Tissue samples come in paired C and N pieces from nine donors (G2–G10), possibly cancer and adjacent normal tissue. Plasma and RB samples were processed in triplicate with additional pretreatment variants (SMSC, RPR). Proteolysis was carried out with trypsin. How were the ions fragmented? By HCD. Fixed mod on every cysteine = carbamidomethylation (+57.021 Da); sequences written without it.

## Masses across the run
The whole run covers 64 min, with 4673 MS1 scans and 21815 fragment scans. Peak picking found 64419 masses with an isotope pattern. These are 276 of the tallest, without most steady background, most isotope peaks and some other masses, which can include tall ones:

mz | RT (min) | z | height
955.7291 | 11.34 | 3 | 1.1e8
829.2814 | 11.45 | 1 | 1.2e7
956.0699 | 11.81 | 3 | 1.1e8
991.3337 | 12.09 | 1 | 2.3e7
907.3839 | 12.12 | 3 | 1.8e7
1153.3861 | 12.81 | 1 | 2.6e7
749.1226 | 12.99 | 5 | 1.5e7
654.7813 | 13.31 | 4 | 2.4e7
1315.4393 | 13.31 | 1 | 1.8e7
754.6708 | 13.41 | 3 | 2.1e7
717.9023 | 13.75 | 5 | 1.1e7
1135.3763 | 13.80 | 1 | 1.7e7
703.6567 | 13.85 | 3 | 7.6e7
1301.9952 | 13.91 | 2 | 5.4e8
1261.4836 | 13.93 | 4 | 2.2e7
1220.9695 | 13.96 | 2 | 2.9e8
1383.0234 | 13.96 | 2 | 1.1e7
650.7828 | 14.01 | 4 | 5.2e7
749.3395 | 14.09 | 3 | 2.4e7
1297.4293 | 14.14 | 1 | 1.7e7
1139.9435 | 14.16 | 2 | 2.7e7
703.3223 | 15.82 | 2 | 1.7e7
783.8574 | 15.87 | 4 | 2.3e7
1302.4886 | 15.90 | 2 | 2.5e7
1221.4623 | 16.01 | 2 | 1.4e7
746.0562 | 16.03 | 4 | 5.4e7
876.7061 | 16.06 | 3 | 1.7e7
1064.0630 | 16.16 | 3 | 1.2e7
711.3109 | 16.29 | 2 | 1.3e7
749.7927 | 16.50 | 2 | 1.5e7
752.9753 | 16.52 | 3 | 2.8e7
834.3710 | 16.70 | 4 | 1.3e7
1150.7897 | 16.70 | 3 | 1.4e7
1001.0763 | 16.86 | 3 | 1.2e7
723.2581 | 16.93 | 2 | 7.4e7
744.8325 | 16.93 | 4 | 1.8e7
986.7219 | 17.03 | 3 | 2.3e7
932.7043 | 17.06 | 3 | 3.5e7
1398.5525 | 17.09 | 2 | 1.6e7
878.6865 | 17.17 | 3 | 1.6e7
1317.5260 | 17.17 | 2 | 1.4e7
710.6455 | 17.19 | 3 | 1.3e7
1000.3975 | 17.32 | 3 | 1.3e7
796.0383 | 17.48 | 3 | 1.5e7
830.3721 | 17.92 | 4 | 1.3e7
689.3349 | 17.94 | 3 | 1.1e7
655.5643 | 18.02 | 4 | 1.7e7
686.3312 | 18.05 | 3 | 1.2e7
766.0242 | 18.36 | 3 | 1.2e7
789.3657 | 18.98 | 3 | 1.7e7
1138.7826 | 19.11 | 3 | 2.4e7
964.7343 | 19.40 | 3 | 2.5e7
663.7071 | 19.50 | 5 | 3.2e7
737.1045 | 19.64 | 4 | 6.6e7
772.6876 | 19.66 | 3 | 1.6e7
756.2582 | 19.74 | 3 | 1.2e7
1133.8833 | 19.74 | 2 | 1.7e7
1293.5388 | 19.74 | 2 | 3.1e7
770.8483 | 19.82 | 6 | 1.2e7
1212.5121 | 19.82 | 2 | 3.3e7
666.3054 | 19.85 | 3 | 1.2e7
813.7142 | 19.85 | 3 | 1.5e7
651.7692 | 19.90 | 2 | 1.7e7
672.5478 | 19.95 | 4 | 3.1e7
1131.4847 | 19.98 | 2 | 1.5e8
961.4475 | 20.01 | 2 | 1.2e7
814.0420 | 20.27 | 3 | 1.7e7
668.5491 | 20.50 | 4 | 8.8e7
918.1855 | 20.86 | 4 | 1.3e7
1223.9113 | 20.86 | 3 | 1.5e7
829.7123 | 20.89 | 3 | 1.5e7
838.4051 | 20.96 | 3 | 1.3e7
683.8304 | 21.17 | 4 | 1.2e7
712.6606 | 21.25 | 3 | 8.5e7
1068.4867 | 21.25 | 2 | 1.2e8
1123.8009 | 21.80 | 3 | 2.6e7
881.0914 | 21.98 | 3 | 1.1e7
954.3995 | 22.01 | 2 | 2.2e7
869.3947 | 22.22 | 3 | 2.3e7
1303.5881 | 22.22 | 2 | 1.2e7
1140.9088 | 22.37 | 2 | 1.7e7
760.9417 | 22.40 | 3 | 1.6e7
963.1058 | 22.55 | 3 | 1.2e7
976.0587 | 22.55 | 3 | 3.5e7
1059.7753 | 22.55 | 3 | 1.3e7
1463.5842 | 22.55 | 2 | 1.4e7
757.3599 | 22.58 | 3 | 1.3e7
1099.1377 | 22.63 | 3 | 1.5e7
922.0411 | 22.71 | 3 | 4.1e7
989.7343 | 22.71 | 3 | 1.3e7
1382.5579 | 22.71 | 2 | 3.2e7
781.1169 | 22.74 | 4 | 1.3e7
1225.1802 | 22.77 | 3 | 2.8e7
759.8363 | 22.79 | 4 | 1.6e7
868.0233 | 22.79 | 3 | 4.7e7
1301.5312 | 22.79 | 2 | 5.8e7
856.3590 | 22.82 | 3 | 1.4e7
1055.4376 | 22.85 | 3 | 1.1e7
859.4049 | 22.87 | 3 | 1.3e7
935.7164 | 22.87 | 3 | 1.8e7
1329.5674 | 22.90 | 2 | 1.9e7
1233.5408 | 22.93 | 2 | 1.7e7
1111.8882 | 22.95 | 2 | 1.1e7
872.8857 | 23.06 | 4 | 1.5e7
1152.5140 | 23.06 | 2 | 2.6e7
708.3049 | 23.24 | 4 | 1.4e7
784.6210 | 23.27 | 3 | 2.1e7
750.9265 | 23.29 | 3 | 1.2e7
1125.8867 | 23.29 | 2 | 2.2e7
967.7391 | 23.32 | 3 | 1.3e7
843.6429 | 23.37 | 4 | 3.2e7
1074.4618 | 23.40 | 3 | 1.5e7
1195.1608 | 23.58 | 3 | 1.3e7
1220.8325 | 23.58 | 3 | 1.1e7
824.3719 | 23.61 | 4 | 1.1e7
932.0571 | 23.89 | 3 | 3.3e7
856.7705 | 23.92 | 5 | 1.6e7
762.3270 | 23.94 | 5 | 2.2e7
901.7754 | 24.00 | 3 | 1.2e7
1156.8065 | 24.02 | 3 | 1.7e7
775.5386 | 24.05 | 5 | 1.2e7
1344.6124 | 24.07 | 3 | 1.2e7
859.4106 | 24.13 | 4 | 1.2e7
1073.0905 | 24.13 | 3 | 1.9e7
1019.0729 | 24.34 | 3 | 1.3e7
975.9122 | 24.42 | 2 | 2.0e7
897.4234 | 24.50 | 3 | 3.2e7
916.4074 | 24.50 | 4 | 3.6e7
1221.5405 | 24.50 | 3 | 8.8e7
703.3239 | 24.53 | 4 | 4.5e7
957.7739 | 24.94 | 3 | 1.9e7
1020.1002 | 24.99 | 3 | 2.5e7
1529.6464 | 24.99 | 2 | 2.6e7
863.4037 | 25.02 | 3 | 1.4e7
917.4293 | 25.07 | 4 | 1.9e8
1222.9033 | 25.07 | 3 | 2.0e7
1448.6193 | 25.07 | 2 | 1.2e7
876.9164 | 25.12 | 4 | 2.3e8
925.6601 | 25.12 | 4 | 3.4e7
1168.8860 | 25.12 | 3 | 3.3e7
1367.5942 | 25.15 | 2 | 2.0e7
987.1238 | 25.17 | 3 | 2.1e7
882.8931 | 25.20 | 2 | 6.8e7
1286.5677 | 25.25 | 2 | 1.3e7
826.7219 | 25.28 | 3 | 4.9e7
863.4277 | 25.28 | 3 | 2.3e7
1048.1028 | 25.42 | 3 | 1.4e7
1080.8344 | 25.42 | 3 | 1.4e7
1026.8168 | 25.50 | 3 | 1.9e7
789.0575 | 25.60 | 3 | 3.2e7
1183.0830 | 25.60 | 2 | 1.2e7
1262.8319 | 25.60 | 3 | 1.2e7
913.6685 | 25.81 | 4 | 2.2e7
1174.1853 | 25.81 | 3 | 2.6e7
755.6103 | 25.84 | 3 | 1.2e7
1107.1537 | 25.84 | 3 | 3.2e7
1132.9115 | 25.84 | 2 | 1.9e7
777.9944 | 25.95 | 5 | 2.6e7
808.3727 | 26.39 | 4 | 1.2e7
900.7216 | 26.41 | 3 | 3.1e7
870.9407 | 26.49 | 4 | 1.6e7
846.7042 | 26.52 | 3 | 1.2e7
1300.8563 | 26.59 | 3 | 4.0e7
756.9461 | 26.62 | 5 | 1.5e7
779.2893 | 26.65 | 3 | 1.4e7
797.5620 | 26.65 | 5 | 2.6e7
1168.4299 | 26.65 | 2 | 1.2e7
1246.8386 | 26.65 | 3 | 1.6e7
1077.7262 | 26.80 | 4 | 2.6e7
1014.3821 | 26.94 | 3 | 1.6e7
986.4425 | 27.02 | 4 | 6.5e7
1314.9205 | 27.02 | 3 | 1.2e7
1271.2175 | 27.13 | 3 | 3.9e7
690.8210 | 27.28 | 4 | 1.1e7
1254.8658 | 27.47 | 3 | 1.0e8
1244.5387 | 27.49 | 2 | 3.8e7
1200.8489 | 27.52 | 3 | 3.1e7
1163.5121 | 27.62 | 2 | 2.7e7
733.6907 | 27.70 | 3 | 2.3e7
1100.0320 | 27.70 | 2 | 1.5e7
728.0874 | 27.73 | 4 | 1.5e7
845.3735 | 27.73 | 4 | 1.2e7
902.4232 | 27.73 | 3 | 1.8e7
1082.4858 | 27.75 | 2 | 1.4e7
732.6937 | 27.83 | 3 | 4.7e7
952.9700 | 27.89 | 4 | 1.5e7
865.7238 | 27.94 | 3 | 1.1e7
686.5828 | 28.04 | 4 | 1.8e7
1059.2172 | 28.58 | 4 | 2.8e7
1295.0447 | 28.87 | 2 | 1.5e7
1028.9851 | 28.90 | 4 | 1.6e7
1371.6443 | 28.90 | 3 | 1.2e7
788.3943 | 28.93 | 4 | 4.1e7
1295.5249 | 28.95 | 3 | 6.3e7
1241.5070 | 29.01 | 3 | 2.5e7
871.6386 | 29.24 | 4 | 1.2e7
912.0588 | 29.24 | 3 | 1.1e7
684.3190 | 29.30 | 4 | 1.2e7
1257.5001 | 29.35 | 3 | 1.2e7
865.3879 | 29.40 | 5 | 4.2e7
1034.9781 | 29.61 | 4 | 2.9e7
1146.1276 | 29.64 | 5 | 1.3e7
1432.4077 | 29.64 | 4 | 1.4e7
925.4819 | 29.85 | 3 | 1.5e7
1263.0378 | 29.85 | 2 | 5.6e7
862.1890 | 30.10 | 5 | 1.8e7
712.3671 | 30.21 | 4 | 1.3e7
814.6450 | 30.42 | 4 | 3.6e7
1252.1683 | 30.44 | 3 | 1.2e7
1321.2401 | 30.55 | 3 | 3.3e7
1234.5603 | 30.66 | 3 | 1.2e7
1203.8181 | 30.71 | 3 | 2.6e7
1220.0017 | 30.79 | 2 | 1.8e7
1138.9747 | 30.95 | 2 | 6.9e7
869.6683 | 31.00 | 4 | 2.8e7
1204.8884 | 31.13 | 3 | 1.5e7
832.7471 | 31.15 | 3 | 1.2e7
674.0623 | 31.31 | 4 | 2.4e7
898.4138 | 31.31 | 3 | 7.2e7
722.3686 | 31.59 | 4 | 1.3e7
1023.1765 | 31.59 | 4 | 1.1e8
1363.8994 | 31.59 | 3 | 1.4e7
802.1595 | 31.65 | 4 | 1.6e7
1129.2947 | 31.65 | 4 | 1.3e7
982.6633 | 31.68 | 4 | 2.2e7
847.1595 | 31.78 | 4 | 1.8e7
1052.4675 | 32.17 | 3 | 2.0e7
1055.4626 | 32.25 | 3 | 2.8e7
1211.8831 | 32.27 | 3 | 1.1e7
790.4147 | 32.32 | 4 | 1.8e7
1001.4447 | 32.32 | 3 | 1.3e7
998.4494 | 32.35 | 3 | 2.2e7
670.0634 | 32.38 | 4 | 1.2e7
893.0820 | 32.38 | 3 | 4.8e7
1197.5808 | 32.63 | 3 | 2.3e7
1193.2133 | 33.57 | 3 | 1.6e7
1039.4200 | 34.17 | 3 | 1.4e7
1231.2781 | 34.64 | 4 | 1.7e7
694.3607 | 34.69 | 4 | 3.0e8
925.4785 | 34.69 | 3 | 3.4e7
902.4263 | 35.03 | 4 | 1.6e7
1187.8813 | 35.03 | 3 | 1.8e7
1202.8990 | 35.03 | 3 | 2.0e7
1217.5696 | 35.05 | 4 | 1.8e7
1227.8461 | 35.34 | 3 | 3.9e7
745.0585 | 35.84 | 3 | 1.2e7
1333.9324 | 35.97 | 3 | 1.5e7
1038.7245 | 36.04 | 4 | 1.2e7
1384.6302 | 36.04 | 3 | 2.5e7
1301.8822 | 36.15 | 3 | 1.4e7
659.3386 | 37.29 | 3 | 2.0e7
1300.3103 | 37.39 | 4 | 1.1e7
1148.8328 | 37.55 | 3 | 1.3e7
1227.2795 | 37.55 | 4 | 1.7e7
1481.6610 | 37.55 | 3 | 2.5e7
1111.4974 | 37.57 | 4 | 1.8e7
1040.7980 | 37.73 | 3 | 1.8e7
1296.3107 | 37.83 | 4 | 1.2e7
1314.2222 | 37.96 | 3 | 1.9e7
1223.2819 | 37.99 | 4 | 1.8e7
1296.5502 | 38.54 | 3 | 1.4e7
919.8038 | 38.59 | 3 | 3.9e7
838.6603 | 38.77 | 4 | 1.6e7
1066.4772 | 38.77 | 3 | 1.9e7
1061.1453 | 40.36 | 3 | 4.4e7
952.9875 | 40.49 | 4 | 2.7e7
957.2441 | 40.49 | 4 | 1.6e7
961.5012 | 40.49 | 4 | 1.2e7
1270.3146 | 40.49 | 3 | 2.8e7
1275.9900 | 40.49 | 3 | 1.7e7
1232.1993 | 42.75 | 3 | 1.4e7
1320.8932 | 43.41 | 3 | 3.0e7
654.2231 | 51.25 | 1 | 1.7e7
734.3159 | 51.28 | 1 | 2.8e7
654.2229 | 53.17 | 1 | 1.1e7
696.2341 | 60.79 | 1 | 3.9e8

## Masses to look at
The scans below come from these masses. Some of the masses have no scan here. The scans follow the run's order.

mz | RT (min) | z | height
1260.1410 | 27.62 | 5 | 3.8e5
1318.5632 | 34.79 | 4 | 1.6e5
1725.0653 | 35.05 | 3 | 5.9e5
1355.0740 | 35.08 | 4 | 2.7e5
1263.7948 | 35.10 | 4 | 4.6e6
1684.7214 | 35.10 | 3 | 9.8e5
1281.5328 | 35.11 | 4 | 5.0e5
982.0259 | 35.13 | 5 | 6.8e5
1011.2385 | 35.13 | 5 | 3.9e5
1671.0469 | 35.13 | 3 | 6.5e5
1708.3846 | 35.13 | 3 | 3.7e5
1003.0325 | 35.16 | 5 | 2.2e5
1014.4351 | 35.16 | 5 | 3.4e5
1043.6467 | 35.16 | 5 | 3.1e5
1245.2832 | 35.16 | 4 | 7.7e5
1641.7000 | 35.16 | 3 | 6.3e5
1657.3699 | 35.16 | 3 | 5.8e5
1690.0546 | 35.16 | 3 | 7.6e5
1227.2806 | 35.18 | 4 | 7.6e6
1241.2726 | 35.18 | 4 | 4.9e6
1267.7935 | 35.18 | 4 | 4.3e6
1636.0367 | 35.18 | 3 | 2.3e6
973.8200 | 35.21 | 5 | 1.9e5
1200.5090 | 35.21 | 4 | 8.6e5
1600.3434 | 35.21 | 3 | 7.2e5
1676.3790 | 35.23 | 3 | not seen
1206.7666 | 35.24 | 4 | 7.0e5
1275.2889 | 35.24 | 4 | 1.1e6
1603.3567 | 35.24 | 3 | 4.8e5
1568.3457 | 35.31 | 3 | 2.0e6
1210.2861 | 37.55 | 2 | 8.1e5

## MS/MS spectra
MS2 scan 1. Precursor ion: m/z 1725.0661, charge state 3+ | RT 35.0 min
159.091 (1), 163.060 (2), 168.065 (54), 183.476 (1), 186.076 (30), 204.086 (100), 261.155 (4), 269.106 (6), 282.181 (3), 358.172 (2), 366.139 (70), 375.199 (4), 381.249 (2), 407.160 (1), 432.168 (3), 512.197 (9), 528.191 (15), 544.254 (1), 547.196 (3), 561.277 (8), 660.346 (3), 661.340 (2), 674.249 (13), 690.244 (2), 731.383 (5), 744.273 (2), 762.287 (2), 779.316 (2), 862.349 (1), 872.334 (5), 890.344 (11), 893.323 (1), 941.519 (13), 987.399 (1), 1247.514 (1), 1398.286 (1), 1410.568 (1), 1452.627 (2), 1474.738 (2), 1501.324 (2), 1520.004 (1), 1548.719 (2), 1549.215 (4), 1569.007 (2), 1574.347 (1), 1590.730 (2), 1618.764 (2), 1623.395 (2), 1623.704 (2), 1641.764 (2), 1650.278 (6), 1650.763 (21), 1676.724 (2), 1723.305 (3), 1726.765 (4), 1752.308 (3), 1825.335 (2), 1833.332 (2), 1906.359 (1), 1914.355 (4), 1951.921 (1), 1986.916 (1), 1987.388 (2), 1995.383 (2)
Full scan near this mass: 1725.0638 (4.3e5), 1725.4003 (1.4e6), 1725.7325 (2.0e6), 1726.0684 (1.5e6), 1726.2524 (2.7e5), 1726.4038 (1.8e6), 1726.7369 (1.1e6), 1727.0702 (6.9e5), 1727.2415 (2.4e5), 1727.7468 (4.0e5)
Match: no confident match

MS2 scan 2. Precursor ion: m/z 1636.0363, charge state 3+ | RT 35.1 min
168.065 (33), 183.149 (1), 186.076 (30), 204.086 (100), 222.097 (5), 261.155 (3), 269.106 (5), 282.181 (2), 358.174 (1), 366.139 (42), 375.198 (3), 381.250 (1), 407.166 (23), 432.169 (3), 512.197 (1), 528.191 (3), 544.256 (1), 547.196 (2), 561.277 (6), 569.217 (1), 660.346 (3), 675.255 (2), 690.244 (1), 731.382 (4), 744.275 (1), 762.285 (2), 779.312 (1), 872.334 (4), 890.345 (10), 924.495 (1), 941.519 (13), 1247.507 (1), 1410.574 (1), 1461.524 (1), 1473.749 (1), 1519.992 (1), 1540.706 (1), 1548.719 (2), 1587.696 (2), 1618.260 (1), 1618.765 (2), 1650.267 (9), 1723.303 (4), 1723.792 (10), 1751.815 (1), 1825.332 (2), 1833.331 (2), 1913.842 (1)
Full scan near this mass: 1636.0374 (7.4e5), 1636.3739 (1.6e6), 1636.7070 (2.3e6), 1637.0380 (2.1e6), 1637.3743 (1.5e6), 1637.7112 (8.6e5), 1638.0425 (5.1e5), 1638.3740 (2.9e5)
Match: MHYDQSQPPYYN[Glycan:HexNAc5Hex4Fuc1]VTAM[Oxidation]NVPIAVWNGGK
Conf.: 90%
Explained peaks:
261.16 → y(3)
375.20 → y(4)
561.28 → y(5)
660.35 → y(6)
731.38 → y(7)
941.52 → y(9)
1473.75 → y(14)
269.11 → b(2)
432.17 → b(3)
547.20 → b(4)
675.26 → b(5)
762.29 → b(6)
890.35 → b(7)
1247.51 → b(10)
1410.57 → b(11)
358.17 → y(4)-NH3
544.26 → y(5)-NH3
924.50 → y(9)-NH3
744.28 → b(6)-H2O
872.33 → b(7)-H2O
168.07 → ox HexNAc-2H2O
186.08 → ox HexNAc-H2O
204.09 → ox HexNAc
366.14 → ox HexHexNAc
512.20 → ox HexHexNAcFuc
528.19 → ox Hex2HexNAc
1548.72 → Y0^2+
1650.27 → Y1^2+
1913.84 → Y4^2+
282.18 → int PIA
381.25 → int VPIA

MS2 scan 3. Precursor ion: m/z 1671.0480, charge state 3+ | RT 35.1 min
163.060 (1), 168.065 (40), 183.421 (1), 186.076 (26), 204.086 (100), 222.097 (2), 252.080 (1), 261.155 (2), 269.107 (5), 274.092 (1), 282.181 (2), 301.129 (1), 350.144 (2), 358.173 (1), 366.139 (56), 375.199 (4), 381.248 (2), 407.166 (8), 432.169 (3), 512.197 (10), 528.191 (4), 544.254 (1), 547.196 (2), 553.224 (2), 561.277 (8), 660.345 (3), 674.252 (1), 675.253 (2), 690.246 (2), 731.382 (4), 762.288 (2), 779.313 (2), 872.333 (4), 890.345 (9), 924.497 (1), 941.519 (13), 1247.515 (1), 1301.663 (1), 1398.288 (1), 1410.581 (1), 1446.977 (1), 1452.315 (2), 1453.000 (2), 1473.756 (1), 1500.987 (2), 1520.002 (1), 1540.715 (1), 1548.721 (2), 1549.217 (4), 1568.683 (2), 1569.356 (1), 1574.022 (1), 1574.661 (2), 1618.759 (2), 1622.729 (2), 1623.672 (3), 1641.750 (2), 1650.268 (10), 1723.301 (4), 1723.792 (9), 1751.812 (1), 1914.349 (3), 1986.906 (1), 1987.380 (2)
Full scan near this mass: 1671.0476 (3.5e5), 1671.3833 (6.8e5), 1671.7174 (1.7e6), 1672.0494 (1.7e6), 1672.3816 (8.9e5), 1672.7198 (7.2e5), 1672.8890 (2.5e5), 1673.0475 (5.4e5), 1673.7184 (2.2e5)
Match: MHYDQSQPPYYNVTAM[Oxidation]NVPIAVWNGGK, glycosylated (about 1915 Da of glycan, composition uncertain)
Conf.: 90%
Explained peaks:
261.16 → y(3)
375.20 → y(4)
561.28 → y(5)
660.35 → y(6)
731.38 → y(7)
941.52 → y(9)
1301.66 → y(12)
1473.76 → y(14)
269.11 → b(2)
432.17 → b(3)
547.20 → b(4)
675.25 → b(5)
762.29 → b(6)
890.35 → b(7)
1247.52 → b(10)
1410.58 → b(11)
358.17 → y(4)-NH3
544.25 → y(5)-NH3
924.50 → y(9)-NH3
872.33 → b(7)-H2O
168.07 → ox HexNAc-2H2O
186.08 → ox HexNAc-H2O
204.09 → ox HexNAc
366.14 → ox HexHexNAc
512.20 → ox HexHexNAcFuc
528.19 → ox Hex2HexNAc
1548.72 → Y0^2+
1650.27 → Y1^2+
1723.30 → Y1+Fuc^2+
1751.81 → Y2^2+
282.18 → int PIA
301.13 → int HY
381.25 → int VPIA
1549.22 → Y0^2+ iso1
1723.79 → Y1+Fuc^2+ iso1

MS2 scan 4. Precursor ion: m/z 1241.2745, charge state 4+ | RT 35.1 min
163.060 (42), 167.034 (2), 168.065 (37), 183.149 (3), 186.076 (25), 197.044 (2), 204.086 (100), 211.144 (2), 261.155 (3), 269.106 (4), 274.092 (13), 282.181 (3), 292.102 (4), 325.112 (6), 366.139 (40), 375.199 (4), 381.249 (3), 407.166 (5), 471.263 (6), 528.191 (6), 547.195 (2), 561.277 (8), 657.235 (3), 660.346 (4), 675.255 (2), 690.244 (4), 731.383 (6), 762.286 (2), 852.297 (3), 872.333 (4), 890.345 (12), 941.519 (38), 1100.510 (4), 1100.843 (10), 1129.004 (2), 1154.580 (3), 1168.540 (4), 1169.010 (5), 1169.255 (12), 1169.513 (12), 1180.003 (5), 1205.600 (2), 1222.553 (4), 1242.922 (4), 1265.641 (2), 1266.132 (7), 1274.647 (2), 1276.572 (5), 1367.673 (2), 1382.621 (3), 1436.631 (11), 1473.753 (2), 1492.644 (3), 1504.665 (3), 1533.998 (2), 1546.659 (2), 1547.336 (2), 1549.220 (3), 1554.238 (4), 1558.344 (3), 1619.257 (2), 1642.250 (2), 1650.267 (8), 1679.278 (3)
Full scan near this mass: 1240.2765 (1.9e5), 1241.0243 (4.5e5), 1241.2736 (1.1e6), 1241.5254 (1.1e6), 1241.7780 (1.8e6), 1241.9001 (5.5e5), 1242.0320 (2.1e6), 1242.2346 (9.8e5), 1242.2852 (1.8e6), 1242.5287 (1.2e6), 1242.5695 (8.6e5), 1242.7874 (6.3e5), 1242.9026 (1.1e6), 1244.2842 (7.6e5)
Match: no reliable match

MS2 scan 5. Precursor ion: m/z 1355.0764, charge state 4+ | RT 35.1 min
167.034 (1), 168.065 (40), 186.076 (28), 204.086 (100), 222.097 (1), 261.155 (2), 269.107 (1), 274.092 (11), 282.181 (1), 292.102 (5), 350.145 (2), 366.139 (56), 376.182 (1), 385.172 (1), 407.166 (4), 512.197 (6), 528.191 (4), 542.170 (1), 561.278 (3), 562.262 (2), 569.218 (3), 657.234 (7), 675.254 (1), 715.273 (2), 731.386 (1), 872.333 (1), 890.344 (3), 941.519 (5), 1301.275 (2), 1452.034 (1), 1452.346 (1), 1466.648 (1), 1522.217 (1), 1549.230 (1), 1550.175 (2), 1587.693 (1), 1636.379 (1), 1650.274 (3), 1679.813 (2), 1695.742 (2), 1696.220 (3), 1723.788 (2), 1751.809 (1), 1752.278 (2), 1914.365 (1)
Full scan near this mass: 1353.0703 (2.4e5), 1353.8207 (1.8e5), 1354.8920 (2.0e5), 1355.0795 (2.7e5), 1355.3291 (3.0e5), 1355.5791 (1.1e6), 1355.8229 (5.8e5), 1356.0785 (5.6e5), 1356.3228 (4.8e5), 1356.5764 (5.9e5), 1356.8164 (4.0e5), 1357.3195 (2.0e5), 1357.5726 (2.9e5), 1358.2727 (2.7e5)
Match: unidentified

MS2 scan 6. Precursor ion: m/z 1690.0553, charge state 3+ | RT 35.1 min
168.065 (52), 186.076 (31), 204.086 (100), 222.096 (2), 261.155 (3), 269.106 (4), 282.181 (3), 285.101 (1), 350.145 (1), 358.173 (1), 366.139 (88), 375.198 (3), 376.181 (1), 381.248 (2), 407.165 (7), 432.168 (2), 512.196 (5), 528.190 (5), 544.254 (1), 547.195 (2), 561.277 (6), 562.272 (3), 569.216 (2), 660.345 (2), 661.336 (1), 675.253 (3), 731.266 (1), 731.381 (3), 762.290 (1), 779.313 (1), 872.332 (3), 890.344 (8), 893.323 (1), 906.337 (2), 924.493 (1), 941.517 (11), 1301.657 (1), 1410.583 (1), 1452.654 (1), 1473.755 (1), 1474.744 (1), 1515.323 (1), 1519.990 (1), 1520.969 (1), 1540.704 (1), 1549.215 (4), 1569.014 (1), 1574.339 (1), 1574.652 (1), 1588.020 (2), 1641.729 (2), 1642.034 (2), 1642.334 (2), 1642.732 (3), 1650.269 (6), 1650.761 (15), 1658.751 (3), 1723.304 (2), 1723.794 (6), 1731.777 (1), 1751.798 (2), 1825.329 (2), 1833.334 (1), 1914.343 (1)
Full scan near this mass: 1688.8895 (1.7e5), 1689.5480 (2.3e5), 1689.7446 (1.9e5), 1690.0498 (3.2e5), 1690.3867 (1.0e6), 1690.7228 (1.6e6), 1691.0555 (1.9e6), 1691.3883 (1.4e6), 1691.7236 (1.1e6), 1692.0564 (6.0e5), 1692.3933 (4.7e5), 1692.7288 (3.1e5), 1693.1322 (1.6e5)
Match: MHYDQSQPPYYN[Glycan:HexNAc5Hex5Fuc1]VTAM[Oxidation]NVPIAVWNGGK
Conf.: 90%
Explained peaks:
261.16 → y(3)
375.20 → y(4)
561.28 → y(5)
660.35 → y(6)
731.38 → y(7)
941.52 → y(9)
1301.66 → y(12)
1473.76 → y(14)
269.11 → b(2)
432.17 → b(3)
547.20 → b(4)
675.25 → b(5)
762.29 → b(6)
890.34 → b(7)
1410.58 → b(11)
358.17 → y(4)-NH3
544.25 → y(5)-NH3
924.49 → y(9)-NH3
872.33 → b(7)-H2O
168.07 → ox HexNAc-2H2O
186.08 → ox HexNAc-H2O
204.09 → ox HexNAc
366.14 → ox HexHexNAc
512.20 → ox HexHexNAcFuc
528.19 → ox Hex2HexNAc
1650.27 → Y1^2+
1751.80 → Y2^2+
282.18 → int PIA
381.25 → int VPIA
1650.76 → Y1^2+ iso1

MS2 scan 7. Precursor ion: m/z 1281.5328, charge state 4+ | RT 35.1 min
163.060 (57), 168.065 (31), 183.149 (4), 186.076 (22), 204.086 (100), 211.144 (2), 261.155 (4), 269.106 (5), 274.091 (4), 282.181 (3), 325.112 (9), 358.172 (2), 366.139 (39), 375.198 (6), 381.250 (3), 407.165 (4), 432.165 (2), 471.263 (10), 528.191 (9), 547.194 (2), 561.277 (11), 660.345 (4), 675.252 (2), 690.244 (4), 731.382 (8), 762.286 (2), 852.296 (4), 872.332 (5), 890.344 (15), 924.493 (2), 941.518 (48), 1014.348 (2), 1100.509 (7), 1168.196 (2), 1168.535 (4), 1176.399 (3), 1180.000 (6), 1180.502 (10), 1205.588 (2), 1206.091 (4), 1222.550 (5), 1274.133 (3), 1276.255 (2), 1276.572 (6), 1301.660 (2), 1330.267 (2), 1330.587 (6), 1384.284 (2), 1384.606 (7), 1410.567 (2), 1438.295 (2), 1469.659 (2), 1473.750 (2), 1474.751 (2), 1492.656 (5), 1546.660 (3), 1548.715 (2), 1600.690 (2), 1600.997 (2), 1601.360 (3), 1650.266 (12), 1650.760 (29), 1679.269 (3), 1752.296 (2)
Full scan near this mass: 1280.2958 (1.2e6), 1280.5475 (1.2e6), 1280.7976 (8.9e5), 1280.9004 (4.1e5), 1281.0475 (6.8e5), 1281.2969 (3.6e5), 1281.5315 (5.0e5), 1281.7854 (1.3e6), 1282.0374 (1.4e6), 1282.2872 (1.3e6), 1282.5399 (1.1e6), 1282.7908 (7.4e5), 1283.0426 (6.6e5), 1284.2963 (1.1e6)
Match: MHYDQSQPPYYNVTAM[Oxidation]NVPIAVWNGGK, glycosylated (about 2027 Da of glycan, composition uncertain)
Conf.: 90%
Explained peaks:
261.16 → y(3)
375.20 → y(4)
561.28 → y(5)
660.35 → y(6)
731.38 → y(7)
941.52 → y(9)
471.26 → y(9)^2+
1301.66 → y(12)
1473.75 → y(14)
269.11 → b(2)
432.17 → b(3)
547.19 → b(4)
675.25 → b(5)
762.29 → b(6)
890.34 → b(7)
1410.57 → b(11)
358.17 → y(4)-NH3
924.49 → y(9)-NH3
872.33 → b(7)-H2O
168.07 → ox HexNAc-2H2O
186.08 → ox HexNAc-H2O
204.09 → ox HexNAc
366.14 → ox HexHexNAc
528.19 → ox Hex2HexNAc
1100.51 → Y1^3+
1168.20 → Y2^3+
1548.72 → Y0^2+
1650.27 → Y1^2+
183.15 → int PI-CO
211.14 → int PI
282.18 → int PIA
381.25 → int VPIA
1168.54 → Y2^3+ iso1
1474.75 → y(14) iso1
1650.76 → Y1^2+ iso1

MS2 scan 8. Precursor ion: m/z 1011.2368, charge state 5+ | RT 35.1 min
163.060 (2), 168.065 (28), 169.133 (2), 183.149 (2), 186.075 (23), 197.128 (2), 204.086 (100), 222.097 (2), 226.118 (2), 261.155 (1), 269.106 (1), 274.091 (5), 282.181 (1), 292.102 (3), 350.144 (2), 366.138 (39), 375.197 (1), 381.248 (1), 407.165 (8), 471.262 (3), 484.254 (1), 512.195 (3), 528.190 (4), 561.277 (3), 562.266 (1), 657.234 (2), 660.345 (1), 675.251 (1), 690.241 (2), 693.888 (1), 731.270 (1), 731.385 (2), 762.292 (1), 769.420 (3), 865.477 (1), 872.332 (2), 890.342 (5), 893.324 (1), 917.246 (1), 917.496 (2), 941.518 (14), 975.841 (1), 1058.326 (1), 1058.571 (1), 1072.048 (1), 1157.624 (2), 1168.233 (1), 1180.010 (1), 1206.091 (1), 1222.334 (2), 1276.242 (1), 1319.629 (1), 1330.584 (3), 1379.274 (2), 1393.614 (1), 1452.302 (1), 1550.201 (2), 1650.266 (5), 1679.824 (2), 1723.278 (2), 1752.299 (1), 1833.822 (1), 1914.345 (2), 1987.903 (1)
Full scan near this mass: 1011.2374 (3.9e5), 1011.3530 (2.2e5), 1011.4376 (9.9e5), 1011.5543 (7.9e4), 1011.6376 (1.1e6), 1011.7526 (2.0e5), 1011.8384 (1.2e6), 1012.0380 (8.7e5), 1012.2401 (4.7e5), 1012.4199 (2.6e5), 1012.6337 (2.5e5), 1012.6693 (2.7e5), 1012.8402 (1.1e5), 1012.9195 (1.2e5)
Match: MHYDQSQPPYYNVTAM[Oxidation]NVPIAVWNGGK plus an N-glycan near 1956 Da; its composition is open
Conf.: 90%
Explained peaks:
261.16 → y(3)
375.20 → y(4)
561.28 → y(5)
660.35 → y(6)
731.39 → y(7)
941.52 → y(9)
471.26 → y(9)^2+
269.11 → b(2)
675.25 → b(5)
762.29 → b(6)
890.34 → b(7)
872.33 → b(7)-H2O
168.07 → ox HexNAc-2H2O
186.08 → ox HexNAc-H2O
204.09 → ox HexNAc
366.14 → ox HexHexNAc
512.20 → ox HexHexNAcFuc
528.19 → ox Hex2HexNAc
1276.24 → Y4^3+
1650.27 → Y1^2+
1723.28 → Y1+Fuc^2+
169.13 → int VP-CO
197.13 → int VP
226.12 → int QP
282.18 → int PIA
381.25 → int VPIA

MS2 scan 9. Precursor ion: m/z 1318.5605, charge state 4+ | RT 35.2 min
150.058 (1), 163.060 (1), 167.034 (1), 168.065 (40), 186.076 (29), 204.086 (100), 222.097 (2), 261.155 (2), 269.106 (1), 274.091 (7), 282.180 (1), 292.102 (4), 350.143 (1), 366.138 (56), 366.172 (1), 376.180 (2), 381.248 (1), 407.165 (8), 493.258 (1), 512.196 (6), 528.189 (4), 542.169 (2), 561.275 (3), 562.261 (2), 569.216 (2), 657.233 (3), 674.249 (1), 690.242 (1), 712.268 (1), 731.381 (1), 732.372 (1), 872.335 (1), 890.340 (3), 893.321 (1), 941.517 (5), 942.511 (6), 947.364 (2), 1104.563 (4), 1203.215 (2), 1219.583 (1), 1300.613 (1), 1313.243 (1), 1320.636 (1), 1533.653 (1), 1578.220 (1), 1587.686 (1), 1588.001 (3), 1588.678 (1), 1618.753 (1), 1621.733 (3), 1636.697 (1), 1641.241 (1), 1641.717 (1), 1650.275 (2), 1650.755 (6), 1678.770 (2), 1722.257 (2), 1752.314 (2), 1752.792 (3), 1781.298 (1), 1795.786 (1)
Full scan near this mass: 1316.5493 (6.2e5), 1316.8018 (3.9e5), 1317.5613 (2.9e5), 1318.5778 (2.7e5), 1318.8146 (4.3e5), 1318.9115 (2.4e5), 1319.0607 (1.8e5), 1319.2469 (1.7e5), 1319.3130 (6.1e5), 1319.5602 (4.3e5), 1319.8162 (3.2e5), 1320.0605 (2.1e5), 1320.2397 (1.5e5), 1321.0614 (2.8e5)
Match: no confident match

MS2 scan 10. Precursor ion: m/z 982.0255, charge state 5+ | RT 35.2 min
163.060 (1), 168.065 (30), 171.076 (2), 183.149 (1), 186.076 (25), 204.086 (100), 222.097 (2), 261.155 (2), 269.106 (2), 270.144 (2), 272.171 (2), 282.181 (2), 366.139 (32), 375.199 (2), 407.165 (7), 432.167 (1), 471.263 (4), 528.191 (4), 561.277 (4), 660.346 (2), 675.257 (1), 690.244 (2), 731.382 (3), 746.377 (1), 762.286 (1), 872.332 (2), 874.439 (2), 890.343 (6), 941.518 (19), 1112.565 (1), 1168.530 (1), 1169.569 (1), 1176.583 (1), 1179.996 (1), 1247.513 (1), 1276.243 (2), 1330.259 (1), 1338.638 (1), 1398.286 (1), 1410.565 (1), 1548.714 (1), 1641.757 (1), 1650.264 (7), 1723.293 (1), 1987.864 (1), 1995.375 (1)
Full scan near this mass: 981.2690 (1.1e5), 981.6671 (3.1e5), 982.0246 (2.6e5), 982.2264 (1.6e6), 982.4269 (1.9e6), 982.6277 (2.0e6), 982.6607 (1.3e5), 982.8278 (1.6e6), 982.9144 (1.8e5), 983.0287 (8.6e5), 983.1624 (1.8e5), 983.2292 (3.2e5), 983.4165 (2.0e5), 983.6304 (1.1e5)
Match: MHYDQSQPPYYN[Glycan:HexNAc5Hex4Fuc1]VTAM[Oxidation]NVPIAVWNGGK
Conf.: 90%
Explained peaks:
261.16 → y(3)
375.20 → y(4)
561.28 → y(5)
660.35 → y(6)
731.38 → y(7)
941.52 → y(9)
471.26 → y(9)^2+
269.11 → b(2)
432.17 → b(3)
675.26 → b(5)
762.29 → b(6)
890.34 → b(7)
1247.51 → b(10)
1410.57 → b(11)
872.33 → b(7)-H2O
168.07 → ox HexNAc-2H2O
186.08 → ox HexNAc-H2O
204.09 → ox HexNAc
366.14 → ox HexHexNAc
528.19 → ox Hex2HexNAc
1276.24 → Y4^3+
1330.26 → Y5^3+
1548.71 → Y0^2+
1650.26 → Y1^2+
1723.29 → Y1+Fuc^2+
282.18 → int PIA

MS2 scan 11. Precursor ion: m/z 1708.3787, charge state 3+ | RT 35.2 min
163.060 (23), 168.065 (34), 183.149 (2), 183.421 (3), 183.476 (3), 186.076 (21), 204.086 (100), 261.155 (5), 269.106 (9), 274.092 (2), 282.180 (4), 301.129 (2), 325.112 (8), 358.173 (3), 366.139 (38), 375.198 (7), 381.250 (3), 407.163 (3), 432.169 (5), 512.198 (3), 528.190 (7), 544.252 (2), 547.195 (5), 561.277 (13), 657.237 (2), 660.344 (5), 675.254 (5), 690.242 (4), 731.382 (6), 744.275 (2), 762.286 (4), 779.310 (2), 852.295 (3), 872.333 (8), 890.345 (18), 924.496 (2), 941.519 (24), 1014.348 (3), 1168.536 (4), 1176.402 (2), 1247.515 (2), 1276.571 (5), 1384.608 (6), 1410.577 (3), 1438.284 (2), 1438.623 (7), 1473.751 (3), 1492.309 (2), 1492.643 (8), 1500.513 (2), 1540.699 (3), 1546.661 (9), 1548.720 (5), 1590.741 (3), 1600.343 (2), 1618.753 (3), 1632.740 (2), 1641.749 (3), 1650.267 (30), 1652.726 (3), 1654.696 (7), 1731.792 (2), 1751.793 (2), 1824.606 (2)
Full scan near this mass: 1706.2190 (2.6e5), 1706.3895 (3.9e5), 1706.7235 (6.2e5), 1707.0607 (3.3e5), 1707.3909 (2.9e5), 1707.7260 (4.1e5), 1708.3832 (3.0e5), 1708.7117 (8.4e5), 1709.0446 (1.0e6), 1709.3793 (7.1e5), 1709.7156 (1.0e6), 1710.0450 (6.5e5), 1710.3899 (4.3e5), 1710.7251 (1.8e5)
Match: MHYDQSQPPYYNVTAM[Oxidation]NVPIAVWNGGK carrying about 2027 Da of N-glycan of unsettled composition
Conf.: 90%
Explained peaks:
261.16 → y(3)
375.20 → y(4)
561.28 → y(5)
660.34 → y(6)
731.38 → y(7)
941.52 → y(9)
1473.75 → y(14)
269.11 → b(2)
432.17 → b(3)
547.20 → b(4)
675.25 → b(5)
762.29 → b(6)
890.35 → b(7)
1247.52 → b(10)
1410.58 → b(11)
358.17 → y(4)-NH3
544.25 → y(5)-NH3
924.50 → y(9)-NH3
657.24 → b(5)-H2O
744.28 → b(6)-H2O
872.33 → b(7)-H2O
168.07 → ox HexNAc-2H2O
186.08 → ox HexNAc-H2O
204.09 → ox HexNAc
366.14 → ox HexHexNAc
528.19 → ox Hex2HexNAc
1548.72 → Y0^2+
1650.27 → Y1^2+
1751.79 → Y2^2+
282.18 → int PIA
301.13 → int HY
381.25 → int VPIA

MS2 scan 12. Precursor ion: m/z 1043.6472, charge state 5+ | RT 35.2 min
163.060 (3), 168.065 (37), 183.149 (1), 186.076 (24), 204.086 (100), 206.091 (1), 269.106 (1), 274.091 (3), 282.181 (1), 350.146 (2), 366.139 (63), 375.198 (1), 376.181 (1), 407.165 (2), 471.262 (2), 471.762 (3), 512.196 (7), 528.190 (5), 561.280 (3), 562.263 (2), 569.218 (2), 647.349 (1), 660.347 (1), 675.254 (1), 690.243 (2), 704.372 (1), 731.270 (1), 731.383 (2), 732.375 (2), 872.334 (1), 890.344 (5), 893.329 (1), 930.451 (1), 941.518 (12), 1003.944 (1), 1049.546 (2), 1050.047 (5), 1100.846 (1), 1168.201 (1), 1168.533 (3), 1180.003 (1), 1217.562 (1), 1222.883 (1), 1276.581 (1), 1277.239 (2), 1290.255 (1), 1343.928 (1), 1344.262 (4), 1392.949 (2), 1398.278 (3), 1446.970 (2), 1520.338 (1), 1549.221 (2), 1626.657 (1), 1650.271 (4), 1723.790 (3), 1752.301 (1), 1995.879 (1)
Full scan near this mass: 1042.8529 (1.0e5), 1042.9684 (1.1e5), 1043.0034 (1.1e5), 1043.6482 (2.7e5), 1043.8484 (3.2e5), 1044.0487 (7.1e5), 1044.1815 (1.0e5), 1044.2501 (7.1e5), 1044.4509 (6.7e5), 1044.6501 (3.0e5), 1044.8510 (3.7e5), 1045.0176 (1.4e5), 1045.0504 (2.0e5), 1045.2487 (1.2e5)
Match: no reliable match

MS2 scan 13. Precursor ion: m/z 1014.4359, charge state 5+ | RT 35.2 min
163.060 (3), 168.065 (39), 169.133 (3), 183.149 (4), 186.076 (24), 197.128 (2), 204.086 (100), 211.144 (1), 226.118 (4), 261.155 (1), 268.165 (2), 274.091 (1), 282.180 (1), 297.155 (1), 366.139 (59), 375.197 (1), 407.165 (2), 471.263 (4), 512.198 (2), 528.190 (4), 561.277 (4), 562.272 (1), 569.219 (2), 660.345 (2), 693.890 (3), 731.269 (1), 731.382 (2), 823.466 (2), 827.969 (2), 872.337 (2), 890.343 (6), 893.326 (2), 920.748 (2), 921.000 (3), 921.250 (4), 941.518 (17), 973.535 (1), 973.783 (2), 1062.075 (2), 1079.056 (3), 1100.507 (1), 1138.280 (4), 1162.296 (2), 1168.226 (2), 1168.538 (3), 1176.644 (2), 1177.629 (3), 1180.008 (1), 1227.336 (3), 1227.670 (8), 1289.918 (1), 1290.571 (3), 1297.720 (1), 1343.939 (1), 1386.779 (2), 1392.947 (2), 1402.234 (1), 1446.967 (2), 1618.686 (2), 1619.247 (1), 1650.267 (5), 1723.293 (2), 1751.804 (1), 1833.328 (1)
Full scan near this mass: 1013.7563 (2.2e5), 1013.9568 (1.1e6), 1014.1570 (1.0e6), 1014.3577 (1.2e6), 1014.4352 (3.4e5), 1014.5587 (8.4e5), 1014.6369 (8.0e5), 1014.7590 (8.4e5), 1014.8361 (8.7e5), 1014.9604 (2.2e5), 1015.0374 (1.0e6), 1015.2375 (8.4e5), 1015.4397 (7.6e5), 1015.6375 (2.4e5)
Match: MHYDQSQPPYYN[Glycan:HexNAc5Hex5Fuc1]VTAM[Oxidation]NVPIAVWNGGK
Conf.: 90%
Explained peaks:
261.16 → y(3)
375.20 → y(4)
561.28 → y(5)
660.35 → y(6)
731.38 → y(7)
941.52 → y(9)
471.26 → y(9)^2+
890.34 → b(7)
872.34 → b(7)-H2O
168.07 → ox HexNAc-2H2O
186.08 → ox HexNAc-H2O
204.09 → ox HexNAc
366.14 → ox HexHexNAc
512.20 → ox HexHexNAcFuc
528.19 → ox Hex2HexNAc
1100.51 → Y1^3+
1650.27 → Y1^2+
1723.29 → Y1+Fuc^2+
1751.80 → Y2^2+
169.13 → int VP-CO
183.15 → int PI-CO
197.13 → int VP
211.14 → int PI
226.12 → int QP
282.18 → int PIA

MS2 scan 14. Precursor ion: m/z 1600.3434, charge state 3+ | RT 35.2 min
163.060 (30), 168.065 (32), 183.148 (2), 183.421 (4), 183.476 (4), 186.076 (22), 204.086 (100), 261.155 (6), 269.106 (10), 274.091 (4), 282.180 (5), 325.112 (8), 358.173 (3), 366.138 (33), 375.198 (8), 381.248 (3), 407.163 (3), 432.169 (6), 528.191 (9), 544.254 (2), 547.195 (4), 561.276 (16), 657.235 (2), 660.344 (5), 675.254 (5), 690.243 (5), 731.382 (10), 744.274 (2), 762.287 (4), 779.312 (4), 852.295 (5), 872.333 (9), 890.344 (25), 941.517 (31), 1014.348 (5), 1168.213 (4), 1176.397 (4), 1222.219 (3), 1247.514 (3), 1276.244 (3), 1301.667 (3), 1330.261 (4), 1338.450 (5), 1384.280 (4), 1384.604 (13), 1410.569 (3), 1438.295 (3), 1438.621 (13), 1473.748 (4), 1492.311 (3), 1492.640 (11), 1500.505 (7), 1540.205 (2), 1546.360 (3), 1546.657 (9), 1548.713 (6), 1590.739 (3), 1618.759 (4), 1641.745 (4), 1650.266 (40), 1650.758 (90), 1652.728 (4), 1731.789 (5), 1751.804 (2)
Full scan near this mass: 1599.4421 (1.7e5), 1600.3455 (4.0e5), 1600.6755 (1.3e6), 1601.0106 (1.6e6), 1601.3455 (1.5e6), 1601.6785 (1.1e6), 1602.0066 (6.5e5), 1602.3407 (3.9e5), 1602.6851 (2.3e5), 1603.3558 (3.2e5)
Match: MHYDQSQPPYYNVTAM[Oxidation]NVPIAVWNGGK carrying about 1703 Da of N-glycan of unsettled composition
Conf.: 90%
Explained peaks:
261.16 → y(3)
375.20 → y(4)
561.28 → y(5)
660.34 → y(6)
731.38 → y(7)
941.52 → y(9)
1301.67 → y(12)
1473.75 → y(14)
269.11 → b(2)
432.17 → b(3)
547.20 → b(4)
675.25 → b(5)
762.29 → b(6)
890.34 → b(7)
1247.51 → b(10)
1410.57 → b(11)
358.17 → y(4)-NH3
544.25 → y(5)-NH3
744.27 → b(6)-H2O
872.33 → b(7)-H2O
168.07 → ox HexNAc-2H2O
186.08 → ox HexNAc-H2O
204.09 → ox HexNAc
366.14 → ox HexHexNAc
528.19 → ox Hex2HexNAc
1222.22 → Y3^3+
1276.24 → Y4^3+
1330.26 → Y5^3+
1548.71 → Y0^2+
1650.27 → Y1^2+
1751.80 → Y2^2+
282.18 → int PIA
381.25 → int VPIA
1650.76 → Y1^2+ iso1

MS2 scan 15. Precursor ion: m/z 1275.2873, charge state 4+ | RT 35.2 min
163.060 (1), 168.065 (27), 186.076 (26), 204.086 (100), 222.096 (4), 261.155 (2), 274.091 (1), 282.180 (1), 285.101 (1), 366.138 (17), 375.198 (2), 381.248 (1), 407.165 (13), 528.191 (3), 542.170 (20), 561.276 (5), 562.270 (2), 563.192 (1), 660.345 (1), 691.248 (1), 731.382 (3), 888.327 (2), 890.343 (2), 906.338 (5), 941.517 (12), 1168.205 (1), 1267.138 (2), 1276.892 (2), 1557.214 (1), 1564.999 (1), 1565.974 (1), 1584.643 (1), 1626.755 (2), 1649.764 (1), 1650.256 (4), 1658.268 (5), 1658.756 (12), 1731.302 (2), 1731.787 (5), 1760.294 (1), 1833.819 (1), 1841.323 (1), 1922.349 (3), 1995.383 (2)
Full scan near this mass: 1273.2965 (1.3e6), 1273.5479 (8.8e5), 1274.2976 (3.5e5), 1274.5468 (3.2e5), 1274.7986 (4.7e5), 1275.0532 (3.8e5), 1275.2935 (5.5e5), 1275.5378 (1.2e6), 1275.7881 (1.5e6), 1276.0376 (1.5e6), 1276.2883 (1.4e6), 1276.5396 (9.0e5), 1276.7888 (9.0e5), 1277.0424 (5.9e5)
Match: MHYDQSQPPYYNVTAM[Oxidation]NVPIAVWNGGK with an N-glycan of about 2002 Da, composition not settled
Conf.: 90%
Explained peaks:
261.16 → y(3)
375.20 → y(4)
561.28 → y(5)
660.35 → y(6)
731.38 → y(7)
941.52 → y(9)
890.34 → b(7)
168.07 → ox HexNAc-2H2O
186.08 → ox HexNAc-H2O
204.09 → ox HexNAc
274.09 → ox NeuAc-H2O
366.14 → ox HexHexNAc
528.19 → ox Hex2HexNAc
1168.21 → Y2^3+
1650.26 → Y1^2+
282.18 → int PIA
381.25 → int VPIA

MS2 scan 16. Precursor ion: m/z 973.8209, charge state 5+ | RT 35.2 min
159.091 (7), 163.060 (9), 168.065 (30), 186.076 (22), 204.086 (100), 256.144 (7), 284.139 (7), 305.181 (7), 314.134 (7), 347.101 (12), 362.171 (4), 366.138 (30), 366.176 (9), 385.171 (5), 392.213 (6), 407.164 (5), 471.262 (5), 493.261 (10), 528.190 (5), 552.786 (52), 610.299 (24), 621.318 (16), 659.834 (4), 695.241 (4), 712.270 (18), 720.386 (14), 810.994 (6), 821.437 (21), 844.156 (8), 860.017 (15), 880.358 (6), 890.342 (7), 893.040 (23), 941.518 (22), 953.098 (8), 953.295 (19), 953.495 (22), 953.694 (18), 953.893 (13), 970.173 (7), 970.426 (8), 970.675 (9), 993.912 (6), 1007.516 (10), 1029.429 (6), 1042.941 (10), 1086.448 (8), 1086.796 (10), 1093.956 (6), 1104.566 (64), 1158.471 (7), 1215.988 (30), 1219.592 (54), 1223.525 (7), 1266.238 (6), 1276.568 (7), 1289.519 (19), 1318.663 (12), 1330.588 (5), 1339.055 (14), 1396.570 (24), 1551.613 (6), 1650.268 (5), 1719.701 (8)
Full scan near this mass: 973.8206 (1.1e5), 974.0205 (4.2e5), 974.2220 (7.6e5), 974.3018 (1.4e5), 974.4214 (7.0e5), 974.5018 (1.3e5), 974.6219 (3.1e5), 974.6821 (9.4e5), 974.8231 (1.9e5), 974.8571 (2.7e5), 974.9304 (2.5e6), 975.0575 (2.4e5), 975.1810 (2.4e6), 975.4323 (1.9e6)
Match: unassigned

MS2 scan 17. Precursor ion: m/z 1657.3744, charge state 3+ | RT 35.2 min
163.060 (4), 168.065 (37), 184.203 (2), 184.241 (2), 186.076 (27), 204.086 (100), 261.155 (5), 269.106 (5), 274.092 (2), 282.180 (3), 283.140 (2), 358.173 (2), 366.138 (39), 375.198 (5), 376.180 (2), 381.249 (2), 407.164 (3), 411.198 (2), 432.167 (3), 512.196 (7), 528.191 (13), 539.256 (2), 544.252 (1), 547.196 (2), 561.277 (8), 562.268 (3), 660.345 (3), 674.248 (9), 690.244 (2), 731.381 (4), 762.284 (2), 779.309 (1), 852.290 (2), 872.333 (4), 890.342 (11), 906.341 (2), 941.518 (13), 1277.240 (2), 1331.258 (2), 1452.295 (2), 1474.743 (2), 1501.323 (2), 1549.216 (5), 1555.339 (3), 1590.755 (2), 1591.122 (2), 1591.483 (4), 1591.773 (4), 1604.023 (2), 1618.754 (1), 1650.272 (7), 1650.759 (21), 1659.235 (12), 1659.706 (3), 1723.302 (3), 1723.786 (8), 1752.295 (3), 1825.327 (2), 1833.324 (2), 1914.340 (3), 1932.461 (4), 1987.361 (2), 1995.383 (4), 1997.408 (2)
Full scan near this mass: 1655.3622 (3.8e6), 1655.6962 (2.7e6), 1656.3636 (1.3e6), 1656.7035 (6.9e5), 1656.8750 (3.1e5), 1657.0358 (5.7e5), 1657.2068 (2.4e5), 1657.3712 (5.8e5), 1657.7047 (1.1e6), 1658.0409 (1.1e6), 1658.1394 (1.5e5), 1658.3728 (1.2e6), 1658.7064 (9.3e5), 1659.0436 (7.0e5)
Match: unidentified

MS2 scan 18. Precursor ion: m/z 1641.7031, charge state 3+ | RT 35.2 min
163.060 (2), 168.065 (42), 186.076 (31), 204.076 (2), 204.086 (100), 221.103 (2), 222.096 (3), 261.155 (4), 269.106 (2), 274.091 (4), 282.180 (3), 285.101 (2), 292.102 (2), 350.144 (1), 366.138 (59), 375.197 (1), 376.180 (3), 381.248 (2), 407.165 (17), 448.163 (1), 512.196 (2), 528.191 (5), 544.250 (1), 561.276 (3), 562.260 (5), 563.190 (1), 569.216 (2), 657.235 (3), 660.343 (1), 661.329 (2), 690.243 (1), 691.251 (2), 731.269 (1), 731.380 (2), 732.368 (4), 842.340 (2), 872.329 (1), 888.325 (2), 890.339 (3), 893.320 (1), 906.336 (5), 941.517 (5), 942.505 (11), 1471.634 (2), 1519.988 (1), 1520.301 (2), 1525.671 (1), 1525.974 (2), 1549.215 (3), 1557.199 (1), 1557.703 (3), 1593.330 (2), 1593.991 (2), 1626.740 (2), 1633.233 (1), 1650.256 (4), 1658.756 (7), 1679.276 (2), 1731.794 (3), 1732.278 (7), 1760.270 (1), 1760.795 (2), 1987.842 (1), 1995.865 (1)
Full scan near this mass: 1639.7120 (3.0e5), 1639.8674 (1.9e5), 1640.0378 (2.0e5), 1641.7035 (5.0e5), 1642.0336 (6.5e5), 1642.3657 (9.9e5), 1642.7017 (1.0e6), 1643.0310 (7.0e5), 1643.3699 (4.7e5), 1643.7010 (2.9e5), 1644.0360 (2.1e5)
Match: no peptide assigned

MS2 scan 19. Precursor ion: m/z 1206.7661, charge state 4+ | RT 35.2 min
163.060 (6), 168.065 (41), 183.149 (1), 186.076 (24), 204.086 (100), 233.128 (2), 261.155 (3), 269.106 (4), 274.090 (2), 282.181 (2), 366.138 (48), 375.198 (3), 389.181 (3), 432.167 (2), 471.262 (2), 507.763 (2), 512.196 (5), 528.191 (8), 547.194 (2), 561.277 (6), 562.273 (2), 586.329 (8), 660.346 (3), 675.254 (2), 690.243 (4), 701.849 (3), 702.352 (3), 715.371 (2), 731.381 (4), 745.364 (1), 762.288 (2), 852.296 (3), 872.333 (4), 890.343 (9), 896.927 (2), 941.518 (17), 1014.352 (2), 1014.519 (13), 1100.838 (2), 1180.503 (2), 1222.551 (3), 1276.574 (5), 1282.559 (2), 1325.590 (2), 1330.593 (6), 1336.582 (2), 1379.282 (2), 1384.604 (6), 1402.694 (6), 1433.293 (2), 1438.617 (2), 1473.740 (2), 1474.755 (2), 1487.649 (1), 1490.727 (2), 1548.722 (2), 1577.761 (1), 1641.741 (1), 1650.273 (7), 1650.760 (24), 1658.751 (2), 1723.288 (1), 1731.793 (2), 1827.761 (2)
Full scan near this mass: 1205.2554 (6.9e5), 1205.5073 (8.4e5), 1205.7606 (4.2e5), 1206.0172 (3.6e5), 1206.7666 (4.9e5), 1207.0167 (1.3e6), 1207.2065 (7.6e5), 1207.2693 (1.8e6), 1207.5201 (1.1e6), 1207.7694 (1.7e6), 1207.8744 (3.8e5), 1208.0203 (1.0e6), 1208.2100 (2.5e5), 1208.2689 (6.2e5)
Match: MHYDQSQPPYYN[Glycan:HexNAc3Hex6Fuc1]VTAM[Oxidation]NVPIAVWNGGK
Conf.: 90%
Explained peaks:
261.16 → y(3)
375.20 → y(4)
561.28 → y(5)
660.35 → y(6)
731.38 → y(7)
941.52 → y(9)
471.26 → y(9)^2+
1473.74 → y(14)
269.11 → b(2)
432.17 → b(3)
547.19 → b(4)
675.25 → b(5)
762.29 → b(6)
890.34 → b(7)
872.33 → b(7)-H2O
168.07 → ox HexNAc-2H2O
186.08 → ox HexNAc-H2O
204.09 → ox HexNAc
366.14 → ox HexHexNAc
512.20 → ox HexHexNAcFuc
528.19 → ox Hex2HexNAc
1548.72 → Y0^2+
1723.29 → Y1+Fuc^2+
282.18 → int PIA
1474.76 → y(14) iso1

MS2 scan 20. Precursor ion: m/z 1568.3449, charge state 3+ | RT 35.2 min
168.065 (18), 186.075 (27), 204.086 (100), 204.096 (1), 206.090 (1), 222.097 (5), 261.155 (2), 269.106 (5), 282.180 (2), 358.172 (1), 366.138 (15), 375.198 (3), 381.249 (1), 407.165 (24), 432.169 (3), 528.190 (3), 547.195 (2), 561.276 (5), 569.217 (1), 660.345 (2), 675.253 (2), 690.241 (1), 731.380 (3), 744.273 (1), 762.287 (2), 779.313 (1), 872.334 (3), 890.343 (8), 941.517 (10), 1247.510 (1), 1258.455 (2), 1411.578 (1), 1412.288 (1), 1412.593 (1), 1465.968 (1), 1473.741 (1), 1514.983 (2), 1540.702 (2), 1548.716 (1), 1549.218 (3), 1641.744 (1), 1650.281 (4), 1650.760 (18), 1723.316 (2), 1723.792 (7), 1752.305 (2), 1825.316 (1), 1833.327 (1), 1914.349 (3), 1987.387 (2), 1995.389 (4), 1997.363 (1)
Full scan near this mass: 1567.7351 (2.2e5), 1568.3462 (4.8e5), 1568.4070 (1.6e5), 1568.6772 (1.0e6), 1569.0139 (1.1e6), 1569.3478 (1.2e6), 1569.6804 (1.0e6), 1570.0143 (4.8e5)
Match: not identified

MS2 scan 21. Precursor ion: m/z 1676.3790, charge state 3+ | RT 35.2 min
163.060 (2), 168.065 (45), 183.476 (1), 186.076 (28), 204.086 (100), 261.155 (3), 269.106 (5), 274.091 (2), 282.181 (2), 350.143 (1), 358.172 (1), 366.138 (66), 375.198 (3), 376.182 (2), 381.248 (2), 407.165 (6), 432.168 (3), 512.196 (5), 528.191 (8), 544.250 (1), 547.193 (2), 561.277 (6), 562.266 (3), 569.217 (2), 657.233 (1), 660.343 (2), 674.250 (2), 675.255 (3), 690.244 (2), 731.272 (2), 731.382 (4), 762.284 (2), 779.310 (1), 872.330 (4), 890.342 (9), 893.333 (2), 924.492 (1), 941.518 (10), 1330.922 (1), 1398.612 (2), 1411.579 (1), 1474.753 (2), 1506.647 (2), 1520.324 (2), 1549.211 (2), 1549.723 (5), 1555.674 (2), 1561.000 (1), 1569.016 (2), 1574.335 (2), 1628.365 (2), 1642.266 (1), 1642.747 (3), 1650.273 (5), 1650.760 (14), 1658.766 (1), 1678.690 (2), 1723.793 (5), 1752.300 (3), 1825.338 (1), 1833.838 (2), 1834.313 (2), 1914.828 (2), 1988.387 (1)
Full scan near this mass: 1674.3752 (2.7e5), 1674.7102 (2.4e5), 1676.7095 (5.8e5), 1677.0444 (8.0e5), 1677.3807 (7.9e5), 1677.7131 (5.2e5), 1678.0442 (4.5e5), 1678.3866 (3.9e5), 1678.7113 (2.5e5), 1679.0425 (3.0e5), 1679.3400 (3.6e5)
Match: unidentified

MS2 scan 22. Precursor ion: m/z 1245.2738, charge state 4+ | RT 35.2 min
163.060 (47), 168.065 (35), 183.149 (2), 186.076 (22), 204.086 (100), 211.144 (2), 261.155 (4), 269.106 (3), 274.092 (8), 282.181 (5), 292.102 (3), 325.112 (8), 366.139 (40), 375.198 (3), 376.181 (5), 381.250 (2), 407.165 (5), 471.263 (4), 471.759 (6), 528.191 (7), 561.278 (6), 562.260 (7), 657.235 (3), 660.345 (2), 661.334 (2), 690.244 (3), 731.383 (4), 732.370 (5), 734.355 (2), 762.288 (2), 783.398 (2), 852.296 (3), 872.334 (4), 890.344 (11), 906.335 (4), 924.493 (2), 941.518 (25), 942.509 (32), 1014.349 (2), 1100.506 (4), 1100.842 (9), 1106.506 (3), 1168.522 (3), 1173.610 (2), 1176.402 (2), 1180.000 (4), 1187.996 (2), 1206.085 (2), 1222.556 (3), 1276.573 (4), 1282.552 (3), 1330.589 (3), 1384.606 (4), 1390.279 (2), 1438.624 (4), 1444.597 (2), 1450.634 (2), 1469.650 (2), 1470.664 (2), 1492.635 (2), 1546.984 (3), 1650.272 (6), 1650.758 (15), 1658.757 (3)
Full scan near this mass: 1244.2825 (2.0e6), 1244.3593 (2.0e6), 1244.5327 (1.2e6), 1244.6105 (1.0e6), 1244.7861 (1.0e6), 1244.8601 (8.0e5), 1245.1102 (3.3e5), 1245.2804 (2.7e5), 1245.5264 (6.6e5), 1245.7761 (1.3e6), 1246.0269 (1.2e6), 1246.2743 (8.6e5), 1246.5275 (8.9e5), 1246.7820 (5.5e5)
Match: unknown

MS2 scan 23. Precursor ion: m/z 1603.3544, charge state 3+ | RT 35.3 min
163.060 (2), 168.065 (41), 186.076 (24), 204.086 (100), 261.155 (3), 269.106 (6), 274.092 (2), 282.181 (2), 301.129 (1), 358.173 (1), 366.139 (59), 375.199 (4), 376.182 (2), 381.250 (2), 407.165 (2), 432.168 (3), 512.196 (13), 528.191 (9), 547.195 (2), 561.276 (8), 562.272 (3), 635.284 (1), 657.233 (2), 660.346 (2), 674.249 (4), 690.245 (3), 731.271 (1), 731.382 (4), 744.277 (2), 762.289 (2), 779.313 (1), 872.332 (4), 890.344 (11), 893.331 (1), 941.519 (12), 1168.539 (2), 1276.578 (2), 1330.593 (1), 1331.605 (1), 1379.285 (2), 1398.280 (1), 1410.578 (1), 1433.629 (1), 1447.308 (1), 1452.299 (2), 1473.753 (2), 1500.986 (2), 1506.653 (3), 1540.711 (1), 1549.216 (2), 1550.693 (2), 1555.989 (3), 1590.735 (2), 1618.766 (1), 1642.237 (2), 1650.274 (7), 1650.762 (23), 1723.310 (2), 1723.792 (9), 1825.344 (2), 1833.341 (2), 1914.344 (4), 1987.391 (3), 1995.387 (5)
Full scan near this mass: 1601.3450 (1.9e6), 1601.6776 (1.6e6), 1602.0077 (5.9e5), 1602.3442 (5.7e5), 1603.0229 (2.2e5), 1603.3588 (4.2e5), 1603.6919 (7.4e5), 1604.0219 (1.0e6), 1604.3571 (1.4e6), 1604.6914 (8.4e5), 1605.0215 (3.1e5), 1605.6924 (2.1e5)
Match: none found

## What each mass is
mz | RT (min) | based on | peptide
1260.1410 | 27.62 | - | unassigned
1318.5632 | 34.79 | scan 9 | unassigned
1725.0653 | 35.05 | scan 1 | unassigned
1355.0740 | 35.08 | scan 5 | unassigned
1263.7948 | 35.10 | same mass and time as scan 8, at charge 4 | MHYDQSQPPYYNVTAM[Oxidation]NVPIAVWNGGK carrying about 1956 Da of N-glycan of unsettled composition
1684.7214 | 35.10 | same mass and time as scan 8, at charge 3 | MHYDQSQPPYYNVTAM[Oxidation]NVPIAVWNGGK plus an N-glycan near 1956 Da; its composition is open
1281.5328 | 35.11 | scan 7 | MHYDQSQPPYYNVTAM[Oxidation]NVPIAVWNGGK carrying about 2027 Da of N-glycan of unsettled composition
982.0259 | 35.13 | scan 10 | MHYDQSQPPYYN[Glycan:HexNAc5Hex4Fuc1]VTAM[Oxidation]NVPIAVWNGGK
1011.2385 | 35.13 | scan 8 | MHYDQSQPPYYNVTAM[Oxidation]NVPIAVWNGGK with an N-glycan of about 1956 Da, composition not settled
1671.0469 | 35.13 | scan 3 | MHYDQSQPPYYNVTAM[Oxidation]NVPIAVWNGGK carrying about 1915 Da of N-glycan of unsettled composition
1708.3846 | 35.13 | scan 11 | MHYDQSQPPYYNVTAM[Oxidation]NVPIAVWNGGK, glycosylated (about 2027 Da of glycan, composition uncertain)
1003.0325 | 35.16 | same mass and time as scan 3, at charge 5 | MHYDQSQPPYYNVTAM[Oxidation]NVPIAVWNGGK with an N-glycan of about 1915 Da, composition not settled
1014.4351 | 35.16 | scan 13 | MHYDQSQPPYYN[Glycan:HexNAc5Hex5Fuc1]VTAM[Oxidation]NVPIAVWNGGK
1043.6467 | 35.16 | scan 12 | unassigned
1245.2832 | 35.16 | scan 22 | unassigned
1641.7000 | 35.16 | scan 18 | unassigned
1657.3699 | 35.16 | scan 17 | unassigned
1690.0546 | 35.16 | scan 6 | MHYDQSQPPYYN[Glycan:HexNAc5Hex5Fuc1]VTAM[Oxidation]NVPIAVWNGGK
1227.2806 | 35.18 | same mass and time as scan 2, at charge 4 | MHYDQSQPPYYN[Glycan:HexNAc5Hex4Fuc1]VTAM[Oxidation]NVPIAVWNGGK
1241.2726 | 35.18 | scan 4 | unassigned
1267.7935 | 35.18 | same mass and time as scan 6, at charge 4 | MHYDQSQPPYYN[Glycan:HexNAc5Hex5Fuc1]VTAM[Oxidation]NVPIAVWNGGK
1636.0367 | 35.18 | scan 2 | MHYDQSQPPYYN[Glycan:HexNAc5Hex4Fuc1]VTAM[Oxidation]NVPIAVWNGGK
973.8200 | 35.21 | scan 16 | unassigned
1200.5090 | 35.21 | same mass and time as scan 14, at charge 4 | MHYDQSQPPYYNVTAM[Oxidation]NVPIAVWNGGK, glycosylated (about 1703 Da of glycan, composition uncertain)
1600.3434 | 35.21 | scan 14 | MHYDQSQPPYYNVTAM[Oxidation]NVPIAVWNGGK plus an N-glycan near 1703 Da; its composition is open
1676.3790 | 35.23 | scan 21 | unassigned
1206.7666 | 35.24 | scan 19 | MHYDQSQPPYYN[Glycan:HexNAc3Hex6Fuc1]VTAM[Oxidation]NVPIAVWNGGK
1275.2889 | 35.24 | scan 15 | MHYDQSQPPYYNVTAM[Oxidation]NVPIAVWNGGK plus an N-glycan near 2002 Da; its composition is open
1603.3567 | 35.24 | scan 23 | unassigned
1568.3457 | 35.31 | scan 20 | unassigned
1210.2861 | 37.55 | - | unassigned